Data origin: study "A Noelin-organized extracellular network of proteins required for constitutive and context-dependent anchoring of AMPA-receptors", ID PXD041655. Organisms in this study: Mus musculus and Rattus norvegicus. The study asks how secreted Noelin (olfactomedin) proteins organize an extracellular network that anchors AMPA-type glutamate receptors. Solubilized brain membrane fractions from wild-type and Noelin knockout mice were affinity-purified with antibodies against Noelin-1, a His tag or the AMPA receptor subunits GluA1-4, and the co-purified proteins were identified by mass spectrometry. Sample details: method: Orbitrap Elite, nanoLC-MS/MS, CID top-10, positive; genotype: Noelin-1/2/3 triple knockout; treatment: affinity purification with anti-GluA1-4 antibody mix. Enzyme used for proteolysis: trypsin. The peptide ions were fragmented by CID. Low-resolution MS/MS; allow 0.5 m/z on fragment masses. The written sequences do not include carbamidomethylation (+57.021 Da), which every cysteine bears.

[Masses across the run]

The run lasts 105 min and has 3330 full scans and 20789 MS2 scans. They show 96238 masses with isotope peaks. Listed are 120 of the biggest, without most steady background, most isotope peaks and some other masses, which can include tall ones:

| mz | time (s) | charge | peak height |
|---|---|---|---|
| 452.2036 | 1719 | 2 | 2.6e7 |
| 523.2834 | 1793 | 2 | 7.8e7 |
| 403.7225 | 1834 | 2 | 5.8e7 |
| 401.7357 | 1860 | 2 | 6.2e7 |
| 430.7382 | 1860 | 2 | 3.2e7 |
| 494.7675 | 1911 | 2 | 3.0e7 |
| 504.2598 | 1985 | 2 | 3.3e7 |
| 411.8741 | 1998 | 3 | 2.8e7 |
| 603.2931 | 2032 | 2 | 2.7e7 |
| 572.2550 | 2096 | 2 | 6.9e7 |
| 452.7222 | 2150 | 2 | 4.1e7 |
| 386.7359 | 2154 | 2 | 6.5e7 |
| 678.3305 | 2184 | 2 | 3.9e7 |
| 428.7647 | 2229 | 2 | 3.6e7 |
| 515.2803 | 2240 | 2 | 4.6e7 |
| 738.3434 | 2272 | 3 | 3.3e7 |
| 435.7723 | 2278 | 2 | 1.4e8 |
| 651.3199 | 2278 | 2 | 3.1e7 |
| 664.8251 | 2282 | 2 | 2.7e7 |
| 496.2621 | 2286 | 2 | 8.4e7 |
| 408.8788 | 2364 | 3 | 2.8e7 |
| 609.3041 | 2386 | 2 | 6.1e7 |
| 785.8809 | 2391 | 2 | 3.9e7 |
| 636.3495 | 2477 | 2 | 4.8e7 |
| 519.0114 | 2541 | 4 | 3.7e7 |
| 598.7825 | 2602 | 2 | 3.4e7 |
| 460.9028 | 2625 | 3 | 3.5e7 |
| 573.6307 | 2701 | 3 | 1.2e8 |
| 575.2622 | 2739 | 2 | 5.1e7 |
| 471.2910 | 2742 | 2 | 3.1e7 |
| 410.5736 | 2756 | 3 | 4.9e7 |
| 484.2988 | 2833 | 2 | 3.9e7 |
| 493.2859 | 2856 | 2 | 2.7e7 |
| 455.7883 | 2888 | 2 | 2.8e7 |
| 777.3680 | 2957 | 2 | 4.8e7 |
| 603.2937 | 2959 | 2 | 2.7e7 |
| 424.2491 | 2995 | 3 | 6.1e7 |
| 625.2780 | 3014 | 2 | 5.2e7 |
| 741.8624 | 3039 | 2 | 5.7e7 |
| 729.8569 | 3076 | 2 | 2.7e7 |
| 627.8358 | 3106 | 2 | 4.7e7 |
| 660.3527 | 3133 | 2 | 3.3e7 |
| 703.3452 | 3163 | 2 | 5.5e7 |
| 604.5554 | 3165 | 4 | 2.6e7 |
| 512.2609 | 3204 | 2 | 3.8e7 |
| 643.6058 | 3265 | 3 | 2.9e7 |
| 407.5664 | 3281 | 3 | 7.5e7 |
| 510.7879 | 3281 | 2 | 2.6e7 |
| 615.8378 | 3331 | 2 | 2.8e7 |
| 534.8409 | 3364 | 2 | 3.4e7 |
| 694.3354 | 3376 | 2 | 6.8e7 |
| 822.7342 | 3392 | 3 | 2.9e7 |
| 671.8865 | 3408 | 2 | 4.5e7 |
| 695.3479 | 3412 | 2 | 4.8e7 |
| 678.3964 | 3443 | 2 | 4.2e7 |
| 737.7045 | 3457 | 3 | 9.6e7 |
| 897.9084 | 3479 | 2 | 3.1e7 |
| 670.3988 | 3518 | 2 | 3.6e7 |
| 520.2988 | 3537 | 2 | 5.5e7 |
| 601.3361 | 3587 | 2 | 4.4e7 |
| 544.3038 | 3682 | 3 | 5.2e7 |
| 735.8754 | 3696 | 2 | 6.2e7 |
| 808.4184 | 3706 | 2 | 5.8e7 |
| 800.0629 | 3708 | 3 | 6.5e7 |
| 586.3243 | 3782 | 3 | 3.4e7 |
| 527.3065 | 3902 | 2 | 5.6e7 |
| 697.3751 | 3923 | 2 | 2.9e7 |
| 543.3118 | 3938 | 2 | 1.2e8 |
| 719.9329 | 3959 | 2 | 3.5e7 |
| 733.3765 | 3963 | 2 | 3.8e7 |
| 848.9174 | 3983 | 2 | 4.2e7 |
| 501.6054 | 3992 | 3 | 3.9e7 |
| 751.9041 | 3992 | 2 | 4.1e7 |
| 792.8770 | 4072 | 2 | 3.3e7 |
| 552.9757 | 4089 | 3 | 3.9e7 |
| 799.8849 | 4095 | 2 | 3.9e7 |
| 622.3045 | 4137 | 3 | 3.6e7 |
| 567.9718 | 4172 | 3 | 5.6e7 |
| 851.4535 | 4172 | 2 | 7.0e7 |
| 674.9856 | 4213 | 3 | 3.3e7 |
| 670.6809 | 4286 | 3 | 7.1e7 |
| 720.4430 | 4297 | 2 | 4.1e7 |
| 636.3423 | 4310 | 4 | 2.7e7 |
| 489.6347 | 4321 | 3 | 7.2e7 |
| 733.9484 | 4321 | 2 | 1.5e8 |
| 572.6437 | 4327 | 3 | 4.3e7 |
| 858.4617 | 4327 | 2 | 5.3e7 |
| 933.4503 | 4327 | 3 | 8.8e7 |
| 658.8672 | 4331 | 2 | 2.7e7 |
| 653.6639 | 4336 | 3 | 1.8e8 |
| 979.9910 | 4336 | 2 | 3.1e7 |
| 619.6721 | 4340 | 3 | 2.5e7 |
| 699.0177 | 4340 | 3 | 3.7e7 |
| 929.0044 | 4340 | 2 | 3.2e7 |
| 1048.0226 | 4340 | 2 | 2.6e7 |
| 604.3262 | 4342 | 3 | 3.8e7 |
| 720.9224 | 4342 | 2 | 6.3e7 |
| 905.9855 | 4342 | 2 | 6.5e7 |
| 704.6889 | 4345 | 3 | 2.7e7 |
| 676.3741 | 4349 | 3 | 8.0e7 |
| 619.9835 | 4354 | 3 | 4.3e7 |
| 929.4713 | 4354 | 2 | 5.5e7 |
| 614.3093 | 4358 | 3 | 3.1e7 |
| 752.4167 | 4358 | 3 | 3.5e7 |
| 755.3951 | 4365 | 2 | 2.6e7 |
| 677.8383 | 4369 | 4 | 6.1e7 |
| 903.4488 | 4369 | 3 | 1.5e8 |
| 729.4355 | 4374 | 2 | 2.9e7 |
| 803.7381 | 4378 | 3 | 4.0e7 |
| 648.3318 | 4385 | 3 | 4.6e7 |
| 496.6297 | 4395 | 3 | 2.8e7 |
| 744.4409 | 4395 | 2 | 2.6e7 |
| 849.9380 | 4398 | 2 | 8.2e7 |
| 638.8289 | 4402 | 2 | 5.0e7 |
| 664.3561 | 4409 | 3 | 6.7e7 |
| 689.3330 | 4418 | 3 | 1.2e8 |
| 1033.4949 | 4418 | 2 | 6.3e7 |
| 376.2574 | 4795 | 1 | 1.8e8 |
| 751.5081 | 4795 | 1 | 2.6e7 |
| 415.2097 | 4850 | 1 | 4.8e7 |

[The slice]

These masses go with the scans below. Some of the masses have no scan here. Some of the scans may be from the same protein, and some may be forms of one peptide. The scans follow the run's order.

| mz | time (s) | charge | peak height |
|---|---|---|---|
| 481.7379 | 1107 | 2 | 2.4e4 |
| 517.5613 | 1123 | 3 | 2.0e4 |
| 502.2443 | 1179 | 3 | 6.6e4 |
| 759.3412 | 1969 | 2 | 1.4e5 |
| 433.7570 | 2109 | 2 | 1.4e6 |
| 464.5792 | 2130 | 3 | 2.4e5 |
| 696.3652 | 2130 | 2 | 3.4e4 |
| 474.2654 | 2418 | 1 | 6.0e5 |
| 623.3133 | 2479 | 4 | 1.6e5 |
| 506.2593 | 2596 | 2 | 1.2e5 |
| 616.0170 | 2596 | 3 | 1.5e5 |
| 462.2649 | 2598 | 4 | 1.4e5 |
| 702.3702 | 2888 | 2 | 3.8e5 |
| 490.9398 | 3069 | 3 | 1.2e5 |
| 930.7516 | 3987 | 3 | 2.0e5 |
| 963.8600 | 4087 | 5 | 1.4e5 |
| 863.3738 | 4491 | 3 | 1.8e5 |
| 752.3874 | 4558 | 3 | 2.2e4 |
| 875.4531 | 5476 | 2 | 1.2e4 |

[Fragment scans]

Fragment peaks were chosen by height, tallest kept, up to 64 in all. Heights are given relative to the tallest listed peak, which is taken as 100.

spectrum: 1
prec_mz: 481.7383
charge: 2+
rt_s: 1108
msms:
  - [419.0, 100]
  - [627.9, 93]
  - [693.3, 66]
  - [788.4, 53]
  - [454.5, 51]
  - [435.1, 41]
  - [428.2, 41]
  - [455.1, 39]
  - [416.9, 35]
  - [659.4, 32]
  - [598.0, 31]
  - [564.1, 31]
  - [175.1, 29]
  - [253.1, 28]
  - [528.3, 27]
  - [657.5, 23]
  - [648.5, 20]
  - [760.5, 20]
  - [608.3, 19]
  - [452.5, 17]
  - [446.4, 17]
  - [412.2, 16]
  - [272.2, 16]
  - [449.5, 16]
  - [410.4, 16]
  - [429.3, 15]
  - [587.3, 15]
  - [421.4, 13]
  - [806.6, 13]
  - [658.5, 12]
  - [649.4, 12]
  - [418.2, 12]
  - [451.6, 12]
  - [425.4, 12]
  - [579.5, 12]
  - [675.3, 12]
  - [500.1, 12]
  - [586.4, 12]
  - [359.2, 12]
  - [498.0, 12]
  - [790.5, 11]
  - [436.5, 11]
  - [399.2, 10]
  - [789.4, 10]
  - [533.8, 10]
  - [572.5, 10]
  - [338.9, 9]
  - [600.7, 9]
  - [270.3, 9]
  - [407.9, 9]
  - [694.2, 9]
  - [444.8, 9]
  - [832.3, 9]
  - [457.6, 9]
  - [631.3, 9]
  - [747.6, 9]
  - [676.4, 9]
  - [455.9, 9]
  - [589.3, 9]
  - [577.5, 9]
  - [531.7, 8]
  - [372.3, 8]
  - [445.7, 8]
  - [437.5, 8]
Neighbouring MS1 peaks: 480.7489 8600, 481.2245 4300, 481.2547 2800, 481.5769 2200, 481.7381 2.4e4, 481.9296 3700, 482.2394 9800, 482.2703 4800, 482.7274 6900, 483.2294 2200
Peak annotations: 175.1 (y1); 435.1 (y3); 564.1 (y4); 693.3 (y5); 425.4 (y6++); 270.3 (b2); 399.2 (b3); 528.3 (b4); 659.4 (b5); 788.4 (b6); 418.2 (y3-NH3); 253.1 (b2-NH3); 694.2 (y5 iso1); 789.4 (b6 iso1)
Top candidate: LREEMER
Conf.: high, 90%

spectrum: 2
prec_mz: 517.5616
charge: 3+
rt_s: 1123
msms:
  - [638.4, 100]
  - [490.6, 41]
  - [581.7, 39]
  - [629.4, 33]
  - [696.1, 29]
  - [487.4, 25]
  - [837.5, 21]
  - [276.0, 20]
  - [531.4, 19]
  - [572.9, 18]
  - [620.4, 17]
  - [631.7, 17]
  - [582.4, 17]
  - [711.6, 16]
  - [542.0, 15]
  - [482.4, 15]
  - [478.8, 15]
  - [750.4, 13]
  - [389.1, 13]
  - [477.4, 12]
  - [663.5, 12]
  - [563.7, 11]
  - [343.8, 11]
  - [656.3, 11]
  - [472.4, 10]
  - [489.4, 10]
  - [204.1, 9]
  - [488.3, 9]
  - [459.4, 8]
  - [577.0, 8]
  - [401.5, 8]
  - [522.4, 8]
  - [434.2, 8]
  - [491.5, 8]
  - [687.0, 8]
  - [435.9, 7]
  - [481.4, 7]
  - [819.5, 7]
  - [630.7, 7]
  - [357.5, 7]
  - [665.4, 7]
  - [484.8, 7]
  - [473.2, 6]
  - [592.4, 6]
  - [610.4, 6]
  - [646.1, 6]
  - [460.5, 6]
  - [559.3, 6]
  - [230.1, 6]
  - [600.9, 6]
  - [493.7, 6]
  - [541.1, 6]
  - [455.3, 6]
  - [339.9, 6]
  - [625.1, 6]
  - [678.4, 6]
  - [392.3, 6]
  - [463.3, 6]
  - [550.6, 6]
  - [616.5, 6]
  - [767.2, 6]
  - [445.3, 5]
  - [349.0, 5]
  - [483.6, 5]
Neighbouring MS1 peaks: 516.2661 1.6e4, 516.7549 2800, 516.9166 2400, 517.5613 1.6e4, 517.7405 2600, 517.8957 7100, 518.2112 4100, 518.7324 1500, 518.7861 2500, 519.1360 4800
Peak annotations: 204.1 (y2); 434.2 (y4); 663.5 (y6); 750.4 (y7); 837.5 (y8); 531.4 (y10++); 581.7 (y11++); 638.4 (y12++); 696.1 (y13++); 276.0 (b2); 389.1 (b3); 401.5 (b7++); 572.9 (y11-H2O++); 629.4 (y12-H2O++)
Top candidate: CDLTSHSSTQTEGK
Conf.: very high, 99%

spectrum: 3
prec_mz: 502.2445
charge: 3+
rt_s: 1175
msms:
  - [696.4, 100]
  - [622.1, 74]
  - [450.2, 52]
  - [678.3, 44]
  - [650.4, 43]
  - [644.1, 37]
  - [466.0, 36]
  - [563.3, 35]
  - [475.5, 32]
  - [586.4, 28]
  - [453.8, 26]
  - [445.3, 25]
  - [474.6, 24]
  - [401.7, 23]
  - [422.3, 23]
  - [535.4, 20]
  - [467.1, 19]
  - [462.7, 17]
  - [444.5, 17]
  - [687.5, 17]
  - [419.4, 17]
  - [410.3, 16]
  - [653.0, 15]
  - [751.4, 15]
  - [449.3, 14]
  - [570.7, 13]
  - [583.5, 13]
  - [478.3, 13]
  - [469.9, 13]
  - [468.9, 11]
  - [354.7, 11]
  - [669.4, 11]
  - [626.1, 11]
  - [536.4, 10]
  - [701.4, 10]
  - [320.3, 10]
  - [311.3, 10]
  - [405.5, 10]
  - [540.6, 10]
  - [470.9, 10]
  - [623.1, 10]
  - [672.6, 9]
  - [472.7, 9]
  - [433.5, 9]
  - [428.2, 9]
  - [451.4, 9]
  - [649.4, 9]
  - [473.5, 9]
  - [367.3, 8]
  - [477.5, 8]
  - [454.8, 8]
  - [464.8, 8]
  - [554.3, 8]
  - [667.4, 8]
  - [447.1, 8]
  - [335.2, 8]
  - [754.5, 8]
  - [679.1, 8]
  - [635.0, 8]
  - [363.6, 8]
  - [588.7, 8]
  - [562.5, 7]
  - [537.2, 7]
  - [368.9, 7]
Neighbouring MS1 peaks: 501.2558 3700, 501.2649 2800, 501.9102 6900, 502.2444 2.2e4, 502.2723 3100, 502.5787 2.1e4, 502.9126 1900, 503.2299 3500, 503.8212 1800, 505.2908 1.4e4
Peak annotations: 335.2 (y3); 450.2 (y4); 563.3 (y5); 650.4 (y6); 751.4 (y7); 588.7 (y12++); 653.0 (y13++); 696.4 (y14++); 667.4 (b7); 754.5 (b8); 449.3 (b4-NH3); 368.9 (b8-H2O++); 451.4 (y4 iso1)
Top candidate: ISQHGGSSTSLS(fo)STK
Conf.: low, 45%
Competing matches: ISQHGGSSTS(fo)LSSTK [very low, 15%]; ISQHGGSSTSLSS(fo)TK [very low, 15%]; ISQHGGSSTSLSST(fo)K [very low, 10%]

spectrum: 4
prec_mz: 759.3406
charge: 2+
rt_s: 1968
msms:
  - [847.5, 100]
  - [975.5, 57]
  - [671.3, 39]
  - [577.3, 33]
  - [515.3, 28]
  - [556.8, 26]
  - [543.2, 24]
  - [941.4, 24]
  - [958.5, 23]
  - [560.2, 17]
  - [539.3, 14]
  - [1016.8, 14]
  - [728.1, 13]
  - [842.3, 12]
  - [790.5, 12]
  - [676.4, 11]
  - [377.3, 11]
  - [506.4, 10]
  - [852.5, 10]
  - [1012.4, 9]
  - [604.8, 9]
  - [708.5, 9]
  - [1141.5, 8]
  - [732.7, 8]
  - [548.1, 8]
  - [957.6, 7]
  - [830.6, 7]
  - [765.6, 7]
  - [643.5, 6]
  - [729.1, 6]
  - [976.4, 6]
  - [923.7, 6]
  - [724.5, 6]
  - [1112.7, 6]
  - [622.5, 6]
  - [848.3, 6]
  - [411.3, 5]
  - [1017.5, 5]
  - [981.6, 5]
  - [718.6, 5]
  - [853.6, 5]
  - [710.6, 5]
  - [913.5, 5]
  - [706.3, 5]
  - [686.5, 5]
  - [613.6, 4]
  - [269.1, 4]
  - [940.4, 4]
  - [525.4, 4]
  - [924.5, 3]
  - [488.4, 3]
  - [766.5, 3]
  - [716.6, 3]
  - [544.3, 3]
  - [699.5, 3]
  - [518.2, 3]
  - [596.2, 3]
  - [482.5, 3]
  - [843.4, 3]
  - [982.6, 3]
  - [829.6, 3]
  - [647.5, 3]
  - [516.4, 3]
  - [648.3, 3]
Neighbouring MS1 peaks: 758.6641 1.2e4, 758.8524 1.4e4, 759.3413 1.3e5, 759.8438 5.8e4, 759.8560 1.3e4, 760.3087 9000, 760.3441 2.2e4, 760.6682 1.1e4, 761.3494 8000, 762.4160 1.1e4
Peak annotations: 377.3 (y3); 506.4 (y4); 577.3 (y5); 676.4 (y6); 790.5 (y7); 847.5 (y8); 975.5 (y9); 1112.7 (y10); 556.8 (y10++); 543.2 (b4); 671.3 (b5); 842.3 (b7); 941.4 (b8); 1012.4 (b9); 1141.5 (b10); 560.2 (y5-NH3); 957.6 (y9-H2O); 958.5 (y9-NH3); 515.3 (a4); 544.3 (b4 iso1); 843.4 (b7 iso1); 848.3 (y8 iso1); 976.4 (y9 iso1)
Top candidate: Q(-nh3)YMHQGNVAETTR
Conf.: moderate, 70%
Competing matches: none of these [very low, 30%]

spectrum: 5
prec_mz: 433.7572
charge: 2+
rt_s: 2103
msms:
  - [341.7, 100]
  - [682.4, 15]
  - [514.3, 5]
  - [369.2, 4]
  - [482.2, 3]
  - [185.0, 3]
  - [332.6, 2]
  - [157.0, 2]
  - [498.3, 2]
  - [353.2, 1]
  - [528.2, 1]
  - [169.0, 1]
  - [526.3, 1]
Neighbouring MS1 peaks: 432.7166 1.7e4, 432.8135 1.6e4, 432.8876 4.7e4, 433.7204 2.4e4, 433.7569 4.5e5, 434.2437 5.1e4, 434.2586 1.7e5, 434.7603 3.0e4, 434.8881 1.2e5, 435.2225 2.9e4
Peak annotations: 514.3 (y4); 682.4 (y6); 341.7 (y6++); 185.0 (b2); 353.2 (b4)
Top candidate: ALPAPIER
Conf.: moderate, 65%
Competing matches: PSSILPPR [very low, 5%]; none of these [very low, 30%]

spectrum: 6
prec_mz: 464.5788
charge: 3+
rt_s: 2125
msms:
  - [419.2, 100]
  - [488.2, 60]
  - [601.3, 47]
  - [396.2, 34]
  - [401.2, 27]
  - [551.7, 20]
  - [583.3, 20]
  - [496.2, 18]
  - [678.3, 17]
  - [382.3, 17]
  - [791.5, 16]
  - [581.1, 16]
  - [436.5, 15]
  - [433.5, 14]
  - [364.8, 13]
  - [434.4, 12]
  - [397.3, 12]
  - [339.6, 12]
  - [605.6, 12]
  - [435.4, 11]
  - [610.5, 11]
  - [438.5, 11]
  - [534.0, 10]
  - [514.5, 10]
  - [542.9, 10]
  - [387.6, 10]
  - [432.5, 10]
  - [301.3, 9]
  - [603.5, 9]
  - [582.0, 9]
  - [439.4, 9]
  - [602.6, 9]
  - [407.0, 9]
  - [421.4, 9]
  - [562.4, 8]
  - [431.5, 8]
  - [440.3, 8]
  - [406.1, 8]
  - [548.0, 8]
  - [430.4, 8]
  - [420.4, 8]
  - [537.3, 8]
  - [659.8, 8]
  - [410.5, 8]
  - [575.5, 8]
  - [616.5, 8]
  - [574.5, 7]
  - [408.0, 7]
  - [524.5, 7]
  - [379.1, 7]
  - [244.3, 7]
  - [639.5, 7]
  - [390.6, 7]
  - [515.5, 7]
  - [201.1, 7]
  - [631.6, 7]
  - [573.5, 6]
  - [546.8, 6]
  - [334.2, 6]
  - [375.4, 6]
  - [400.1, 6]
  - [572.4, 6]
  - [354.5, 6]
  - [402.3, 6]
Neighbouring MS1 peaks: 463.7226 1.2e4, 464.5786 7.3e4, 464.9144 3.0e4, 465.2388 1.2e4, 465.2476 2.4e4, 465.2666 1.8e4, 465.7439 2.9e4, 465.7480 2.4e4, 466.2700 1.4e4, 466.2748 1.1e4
Peak annotations: 401.2 (y3); 201.1 (y3++); 488.2 (y4); 601.3 (y5); 301.3 (y5++); 406.1 (y7++); 581.1 (b5); 678.3 (b6); 339.6 (b6++); 791.5 (b7); 396.2 (b7++); 496.2 (b9++); 583.3 (y5-H2O); 402.3 (y3 iso1)
Top candidate: LHSQDPLLSPER
Conf.: very high, 99%

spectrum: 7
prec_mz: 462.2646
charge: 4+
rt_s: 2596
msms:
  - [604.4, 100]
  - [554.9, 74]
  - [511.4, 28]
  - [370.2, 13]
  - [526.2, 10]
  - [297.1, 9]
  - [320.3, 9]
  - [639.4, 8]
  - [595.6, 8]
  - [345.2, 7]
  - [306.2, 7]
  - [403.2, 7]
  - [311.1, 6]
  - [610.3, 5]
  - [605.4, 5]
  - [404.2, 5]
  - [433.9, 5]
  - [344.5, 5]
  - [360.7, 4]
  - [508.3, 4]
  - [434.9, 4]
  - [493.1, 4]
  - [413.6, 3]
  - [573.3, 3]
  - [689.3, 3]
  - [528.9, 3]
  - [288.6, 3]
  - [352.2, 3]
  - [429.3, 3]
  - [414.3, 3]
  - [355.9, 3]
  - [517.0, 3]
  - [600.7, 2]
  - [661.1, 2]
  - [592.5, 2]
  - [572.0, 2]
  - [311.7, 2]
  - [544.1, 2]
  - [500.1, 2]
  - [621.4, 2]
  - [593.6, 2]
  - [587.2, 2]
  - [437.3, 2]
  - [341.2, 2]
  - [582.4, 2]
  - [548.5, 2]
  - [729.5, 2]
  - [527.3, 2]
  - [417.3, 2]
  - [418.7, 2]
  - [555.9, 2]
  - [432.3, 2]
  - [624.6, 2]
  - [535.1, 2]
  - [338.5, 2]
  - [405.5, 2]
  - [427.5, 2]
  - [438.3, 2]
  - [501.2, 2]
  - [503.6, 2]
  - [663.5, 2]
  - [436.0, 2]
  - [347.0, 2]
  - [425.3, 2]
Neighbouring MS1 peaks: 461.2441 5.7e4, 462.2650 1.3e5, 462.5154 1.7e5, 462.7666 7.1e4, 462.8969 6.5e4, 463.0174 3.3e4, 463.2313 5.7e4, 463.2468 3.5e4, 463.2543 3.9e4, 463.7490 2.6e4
Peak annotations: 511.4 (y9++); 554.9 (y10++); 604.4 (y11++); 297.1 (b3); 526.2 (b5); 639.4 (b6); 320.3 (b6++); 370.2 (b7++ or y10+++); 527.3 (b5 iso1)
Top candidate: KPAQTLVSPSHLLTEPK
Conf.: very high, 99%

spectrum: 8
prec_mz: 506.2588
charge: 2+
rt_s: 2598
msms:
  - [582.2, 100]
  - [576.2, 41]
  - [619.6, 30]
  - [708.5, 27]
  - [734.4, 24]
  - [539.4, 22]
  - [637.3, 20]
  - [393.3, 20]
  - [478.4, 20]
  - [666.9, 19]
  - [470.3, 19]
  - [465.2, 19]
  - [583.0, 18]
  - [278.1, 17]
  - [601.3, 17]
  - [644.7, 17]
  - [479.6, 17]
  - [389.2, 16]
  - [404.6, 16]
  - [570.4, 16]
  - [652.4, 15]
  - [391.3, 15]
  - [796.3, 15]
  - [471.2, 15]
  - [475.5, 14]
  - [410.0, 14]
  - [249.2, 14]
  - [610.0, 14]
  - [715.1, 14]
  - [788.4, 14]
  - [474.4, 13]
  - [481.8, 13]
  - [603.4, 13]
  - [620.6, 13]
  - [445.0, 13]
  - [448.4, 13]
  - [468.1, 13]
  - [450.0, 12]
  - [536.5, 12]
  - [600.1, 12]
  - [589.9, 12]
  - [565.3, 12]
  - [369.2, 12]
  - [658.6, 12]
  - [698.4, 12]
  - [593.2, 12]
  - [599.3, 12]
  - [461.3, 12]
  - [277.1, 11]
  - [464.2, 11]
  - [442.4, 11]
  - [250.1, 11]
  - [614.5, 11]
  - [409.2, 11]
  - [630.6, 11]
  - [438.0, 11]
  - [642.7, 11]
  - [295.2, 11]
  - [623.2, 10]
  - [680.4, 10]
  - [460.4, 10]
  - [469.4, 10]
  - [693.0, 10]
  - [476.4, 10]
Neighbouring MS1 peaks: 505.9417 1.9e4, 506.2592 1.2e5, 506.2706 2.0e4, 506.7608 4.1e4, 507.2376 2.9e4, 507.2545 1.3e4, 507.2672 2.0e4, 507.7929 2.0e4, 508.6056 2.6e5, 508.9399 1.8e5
Peak annotations: no ion series assigned
Top candidate: not identified

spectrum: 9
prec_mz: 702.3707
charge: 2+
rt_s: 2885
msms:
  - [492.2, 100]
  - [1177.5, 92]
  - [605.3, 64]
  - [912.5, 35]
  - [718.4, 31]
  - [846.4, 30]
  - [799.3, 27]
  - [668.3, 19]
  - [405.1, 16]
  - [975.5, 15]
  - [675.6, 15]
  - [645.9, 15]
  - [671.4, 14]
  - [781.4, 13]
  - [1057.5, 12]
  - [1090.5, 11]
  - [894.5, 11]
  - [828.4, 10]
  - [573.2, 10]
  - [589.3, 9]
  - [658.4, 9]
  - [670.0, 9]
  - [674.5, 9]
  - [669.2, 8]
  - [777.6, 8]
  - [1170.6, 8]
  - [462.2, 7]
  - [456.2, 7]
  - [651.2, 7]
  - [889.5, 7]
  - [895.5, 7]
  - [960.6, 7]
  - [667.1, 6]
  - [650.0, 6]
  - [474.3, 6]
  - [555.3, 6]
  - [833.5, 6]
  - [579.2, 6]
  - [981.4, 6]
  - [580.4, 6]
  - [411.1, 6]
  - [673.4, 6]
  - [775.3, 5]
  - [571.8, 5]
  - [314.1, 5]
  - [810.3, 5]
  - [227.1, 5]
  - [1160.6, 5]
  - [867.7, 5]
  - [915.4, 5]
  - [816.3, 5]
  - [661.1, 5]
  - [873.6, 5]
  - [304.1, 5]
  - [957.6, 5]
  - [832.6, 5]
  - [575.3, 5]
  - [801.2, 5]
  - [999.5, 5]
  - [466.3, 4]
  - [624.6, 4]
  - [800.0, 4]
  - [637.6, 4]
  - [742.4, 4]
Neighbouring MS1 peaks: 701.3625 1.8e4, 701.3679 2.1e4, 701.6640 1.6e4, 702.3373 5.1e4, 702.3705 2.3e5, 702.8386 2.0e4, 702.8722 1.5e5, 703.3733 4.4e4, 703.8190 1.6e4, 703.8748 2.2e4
Peak annotations: 304.1 (y2); 405.1 (y3); 492.2 (y4); 605.3 (y5); 718.4 (y6); 846.4 (y7); 975.5 (y8); 1090.5 (y9); 1177.5 (y10); 589.3 (y10++); 645.9 (y11++); 227.1 (b2); 314.1 (b3); 799.3 (b7); 912.5 (b8); 999.5 (b9); 474.3 (y4-H2O); 828.4 (y7-H2O); 411.1 (b4-H2O); 668.3 (b6-H2O); 781.4 (b7-H2O); 894.5 (b8-H2O); 981.4 (b9-H2O); 658.4 (a6)
Top candidate: ILSDEQLLSTER
Conf.: very high, 99%

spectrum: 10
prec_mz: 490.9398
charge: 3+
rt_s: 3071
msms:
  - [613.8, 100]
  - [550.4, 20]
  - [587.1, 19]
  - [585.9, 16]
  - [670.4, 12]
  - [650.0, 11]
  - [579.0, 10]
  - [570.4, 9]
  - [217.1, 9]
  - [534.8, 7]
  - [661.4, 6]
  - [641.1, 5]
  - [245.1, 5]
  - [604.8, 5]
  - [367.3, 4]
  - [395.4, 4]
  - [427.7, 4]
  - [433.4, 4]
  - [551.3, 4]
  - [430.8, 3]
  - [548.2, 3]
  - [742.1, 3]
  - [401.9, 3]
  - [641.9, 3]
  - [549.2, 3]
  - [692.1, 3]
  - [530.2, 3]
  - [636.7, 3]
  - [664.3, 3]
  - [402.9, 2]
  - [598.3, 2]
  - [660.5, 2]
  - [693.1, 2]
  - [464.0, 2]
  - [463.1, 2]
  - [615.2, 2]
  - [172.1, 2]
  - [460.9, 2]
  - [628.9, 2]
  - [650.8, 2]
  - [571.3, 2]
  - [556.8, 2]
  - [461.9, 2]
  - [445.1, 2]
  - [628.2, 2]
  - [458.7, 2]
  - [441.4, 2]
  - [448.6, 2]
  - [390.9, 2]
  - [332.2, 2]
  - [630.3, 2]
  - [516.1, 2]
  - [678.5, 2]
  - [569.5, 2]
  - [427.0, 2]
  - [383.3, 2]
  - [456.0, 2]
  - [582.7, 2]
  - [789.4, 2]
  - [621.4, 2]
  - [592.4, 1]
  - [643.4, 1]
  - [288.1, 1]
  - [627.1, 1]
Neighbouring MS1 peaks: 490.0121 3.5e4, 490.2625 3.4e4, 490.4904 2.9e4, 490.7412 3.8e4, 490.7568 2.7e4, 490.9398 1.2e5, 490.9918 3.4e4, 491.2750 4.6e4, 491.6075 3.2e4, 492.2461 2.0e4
Peak annotations: 534.8 (y9++); 570.4 (y10++); 613.8 (y11++); 670.4 (y12++); 245.1 (b2); 217.1 (a2)
Top candidate: MISALTSHLQTLR
Conf.: very high, 99%

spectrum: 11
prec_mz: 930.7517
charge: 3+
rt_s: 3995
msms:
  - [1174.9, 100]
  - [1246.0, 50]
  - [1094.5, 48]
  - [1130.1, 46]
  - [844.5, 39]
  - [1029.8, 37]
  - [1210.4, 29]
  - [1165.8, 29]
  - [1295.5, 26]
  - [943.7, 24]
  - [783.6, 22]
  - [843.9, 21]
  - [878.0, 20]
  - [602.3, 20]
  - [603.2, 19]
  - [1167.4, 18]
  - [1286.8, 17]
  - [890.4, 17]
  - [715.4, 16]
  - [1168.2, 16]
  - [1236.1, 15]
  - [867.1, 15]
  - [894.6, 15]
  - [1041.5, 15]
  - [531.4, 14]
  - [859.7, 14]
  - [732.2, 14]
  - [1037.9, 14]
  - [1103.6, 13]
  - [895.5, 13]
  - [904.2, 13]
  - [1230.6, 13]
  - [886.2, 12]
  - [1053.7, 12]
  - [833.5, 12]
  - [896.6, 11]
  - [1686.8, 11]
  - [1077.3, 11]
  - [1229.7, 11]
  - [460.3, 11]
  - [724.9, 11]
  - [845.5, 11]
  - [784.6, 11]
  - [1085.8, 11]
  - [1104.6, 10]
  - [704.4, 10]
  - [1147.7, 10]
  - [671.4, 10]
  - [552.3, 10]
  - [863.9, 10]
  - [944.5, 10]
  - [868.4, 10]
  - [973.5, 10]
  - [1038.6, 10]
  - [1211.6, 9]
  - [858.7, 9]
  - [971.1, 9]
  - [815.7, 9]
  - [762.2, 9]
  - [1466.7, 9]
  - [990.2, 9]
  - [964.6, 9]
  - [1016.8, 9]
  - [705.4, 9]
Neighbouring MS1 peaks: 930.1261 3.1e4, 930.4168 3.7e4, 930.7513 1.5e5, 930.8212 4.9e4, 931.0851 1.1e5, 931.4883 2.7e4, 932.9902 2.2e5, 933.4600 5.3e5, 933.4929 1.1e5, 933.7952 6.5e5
Peak annotations: no ion series assigned
Top candidate: no peptide assigned

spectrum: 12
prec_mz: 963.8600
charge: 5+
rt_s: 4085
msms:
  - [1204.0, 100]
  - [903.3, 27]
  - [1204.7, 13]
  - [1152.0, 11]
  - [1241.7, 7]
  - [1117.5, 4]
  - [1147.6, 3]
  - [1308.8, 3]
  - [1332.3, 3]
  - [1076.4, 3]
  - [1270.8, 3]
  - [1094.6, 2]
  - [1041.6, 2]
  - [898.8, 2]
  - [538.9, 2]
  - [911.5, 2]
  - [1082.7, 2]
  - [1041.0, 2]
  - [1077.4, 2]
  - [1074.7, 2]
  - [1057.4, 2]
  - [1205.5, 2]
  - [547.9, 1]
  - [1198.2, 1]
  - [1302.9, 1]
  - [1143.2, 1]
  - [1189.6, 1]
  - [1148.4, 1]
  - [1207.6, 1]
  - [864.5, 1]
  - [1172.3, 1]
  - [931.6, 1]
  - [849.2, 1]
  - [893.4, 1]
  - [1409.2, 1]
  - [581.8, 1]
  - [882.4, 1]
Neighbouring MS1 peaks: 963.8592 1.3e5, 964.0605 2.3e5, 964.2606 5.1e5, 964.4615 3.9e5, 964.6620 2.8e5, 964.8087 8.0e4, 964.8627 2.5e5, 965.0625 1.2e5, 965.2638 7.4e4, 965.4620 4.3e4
Peak annotations: no ion series assigned
Top candidate: no peptide assigned

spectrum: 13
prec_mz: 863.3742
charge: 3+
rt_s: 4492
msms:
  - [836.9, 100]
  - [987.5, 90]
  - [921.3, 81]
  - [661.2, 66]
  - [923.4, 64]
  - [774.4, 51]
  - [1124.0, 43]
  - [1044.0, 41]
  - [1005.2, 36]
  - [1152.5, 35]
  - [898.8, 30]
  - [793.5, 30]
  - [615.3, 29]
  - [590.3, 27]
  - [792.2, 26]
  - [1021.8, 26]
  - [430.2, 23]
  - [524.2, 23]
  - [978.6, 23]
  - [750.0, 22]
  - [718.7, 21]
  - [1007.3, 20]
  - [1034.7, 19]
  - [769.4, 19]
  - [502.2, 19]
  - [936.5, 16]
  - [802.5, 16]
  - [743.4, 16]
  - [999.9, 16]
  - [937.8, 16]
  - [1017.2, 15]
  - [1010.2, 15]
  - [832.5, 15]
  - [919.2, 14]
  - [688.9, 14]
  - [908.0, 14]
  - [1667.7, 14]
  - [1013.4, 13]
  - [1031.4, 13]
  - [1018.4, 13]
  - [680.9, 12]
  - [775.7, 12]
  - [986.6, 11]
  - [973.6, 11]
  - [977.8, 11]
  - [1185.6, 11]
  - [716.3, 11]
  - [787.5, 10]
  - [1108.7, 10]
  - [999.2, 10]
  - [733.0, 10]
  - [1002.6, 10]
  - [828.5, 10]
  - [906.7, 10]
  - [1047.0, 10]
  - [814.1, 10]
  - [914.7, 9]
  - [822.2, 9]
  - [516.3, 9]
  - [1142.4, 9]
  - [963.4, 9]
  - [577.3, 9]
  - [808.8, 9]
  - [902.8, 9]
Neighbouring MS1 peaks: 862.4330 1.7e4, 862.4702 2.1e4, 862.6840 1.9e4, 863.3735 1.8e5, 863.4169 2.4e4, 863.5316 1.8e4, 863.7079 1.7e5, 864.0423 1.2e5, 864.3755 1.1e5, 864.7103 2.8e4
Peak annotations: 430.2 (y4); 590.3 (y5); 661.2 (y6); 774.4 (y7); 921.3 (y8); 718.7 (y13++); 792.2 (y14++); 923.4 (y16++); 987.5 (y17++); 1044.0 (y18++); 1124.0 (y19++); 502.2 (b4); 615.3 (b5); 743.4 (b6); 1152.5 (b9); 1667.7 (b14); 908.0 (b15++); 999.9 (b17++); 1108.7 (b19++); 978.6 (y17-H2O++); 898.8 (b15-H2O++)
Top candidate: (pyro)-QVMCLQDFFGDDDIFIACGPEK
Conf.: very high, 99%

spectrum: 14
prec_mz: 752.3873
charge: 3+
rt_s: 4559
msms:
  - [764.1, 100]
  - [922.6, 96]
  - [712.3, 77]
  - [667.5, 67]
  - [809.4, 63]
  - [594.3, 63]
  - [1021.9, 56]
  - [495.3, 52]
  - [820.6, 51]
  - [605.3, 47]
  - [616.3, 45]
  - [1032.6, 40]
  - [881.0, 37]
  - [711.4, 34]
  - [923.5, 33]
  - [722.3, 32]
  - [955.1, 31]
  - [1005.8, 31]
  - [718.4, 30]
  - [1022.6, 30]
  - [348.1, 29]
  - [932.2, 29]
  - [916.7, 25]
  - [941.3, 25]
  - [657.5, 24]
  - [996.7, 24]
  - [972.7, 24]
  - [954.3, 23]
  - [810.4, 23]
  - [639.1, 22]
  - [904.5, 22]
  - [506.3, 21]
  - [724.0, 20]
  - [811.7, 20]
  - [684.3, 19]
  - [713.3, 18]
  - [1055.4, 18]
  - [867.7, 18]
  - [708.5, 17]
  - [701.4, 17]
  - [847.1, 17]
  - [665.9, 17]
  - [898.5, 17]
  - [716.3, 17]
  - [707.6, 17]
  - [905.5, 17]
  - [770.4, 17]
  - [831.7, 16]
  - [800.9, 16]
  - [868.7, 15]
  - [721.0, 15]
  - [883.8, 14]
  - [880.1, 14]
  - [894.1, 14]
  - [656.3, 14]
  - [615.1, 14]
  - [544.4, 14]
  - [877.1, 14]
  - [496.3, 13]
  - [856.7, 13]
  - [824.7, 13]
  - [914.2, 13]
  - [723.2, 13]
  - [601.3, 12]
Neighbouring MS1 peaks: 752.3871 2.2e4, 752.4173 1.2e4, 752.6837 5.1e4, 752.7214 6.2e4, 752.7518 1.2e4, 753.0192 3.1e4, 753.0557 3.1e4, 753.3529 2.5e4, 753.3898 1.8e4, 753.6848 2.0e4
Peak annotations: 348.1 (y3); 495.3 (y4); 594.3 (y5); 722.3 (y6); 809.4 (y7); 922.6 (y8); 764.1 (y13++); 820.6 (y14++); 877.1 (y15++); 941.3 (y16++); 1005.8 (y17++); 616.3 (b5); 667.5 (b11++); 724.0 (b12++); 831.7 (b14++); 881.0 (b15++); 904.5 (y8-H2O); 711.4 (b6-H2O); 712.3 (b6-NH3); 701.4 (a6); 496.3 (y4 iso1); 713.3 (b6-NH3 iso1); 723.2 (y6 iso1); 810.4 (y7 iso1); 923.5 (y8 iso1)
Top candidate: NMEQLLPFFNVLSQVFNSK
Conf.: very high, 99%

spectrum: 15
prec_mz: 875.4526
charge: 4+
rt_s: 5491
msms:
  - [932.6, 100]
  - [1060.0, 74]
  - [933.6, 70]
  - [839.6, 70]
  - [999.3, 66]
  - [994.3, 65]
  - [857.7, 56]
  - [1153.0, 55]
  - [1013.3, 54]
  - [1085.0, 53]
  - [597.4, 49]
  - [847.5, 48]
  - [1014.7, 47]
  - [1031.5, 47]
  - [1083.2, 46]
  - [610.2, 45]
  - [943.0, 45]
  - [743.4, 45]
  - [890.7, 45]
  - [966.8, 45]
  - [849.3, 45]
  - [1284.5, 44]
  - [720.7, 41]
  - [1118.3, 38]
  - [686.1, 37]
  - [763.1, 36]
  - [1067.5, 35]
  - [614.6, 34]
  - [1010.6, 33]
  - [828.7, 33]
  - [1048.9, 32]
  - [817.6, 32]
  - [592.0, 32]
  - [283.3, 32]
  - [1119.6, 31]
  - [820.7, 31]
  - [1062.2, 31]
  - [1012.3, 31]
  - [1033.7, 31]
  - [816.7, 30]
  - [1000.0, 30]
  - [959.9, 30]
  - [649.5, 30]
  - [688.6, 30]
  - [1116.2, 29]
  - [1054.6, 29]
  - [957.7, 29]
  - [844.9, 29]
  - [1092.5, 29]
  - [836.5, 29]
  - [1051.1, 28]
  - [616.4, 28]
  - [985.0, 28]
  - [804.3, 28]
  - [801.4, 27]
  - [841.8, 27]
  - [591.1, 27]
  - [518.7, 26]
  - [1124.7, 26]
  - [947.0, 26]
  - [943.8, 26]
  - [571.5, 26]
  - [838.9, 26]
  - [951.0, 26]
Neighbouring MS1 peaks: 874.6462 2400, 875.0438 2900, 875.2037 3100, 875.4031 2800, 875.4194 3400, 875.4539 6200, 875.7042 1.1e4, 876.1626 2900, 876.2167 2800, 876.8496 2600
Peak annotations: no ion series assigned
Top candidate: not identified

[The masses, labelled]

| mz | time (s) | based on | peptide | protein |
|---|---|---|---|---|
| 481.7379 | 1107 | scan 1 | LREEMER | - |
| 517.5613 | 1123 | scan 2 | CDLTSHSSTQTEGK | Grid1 |
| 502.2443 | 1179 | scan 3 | ISQHGGSSTSLS(fo)STK (site uncertain) | Dclk1 |
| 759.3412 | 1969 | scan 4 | Q(-nh3)YMHQGNVAETTR (uncertain) | Cc2d1b, if the peptide is right |
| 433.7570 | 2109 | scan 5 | ALPAPIER (uncertain) | - |
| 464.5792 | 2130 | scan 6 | LHSQDPLLSPER | Shisa6 |
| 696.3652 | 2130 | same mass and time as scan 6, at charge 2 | LHSQDPLLSPER | Shisa6 |
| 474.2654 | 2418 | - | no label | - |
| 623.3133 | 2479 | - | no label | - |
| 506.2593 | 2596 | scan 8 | no label | - |
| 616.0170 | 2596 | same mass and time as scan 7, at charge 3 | KPAQTLVSPSHLLTEPK | Cc2d1b |
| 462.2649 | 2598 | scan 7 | KPAQTLVSPSHLLTEPK | Cc2d1b |
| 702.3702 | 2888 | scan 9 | ILSDEQLLSTER | Shisa6 |
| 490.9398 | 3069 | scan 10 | MISALTSHLQTLR | Dop1a |
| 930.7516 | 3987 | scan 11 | no label | - |
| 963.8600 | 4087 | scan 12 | no label | - |
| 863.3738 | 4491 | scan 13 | (pyro)-QVMCLQDFFGDDDIFIACGPEK | Dclk1 |
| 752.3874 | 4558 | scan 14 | NMEQLLPFFNVLSQVFNSK | Dop1a |
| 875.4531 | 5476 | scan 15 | no label | - |

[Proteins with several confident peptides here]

- Scans 3 and 13: 2 peptides of Serine/threonine-protein kinase DCLK1 (Dclk1, Q9JLM8). These scans cover residues 241-262 and 346-360 of its 756 residues.
- Scans 6 and 9: 2 peptides of Protein shisa-6 (Shisa6, Q3UH99). These scans cover residues 414-437 of its 525 residues.
- Scans 10 and 14: 2 peptides of Protein DOP1A (Dop1a, Q8BL99). These scans cover residues 510-522 and 2326-2344 of its 2399 residues.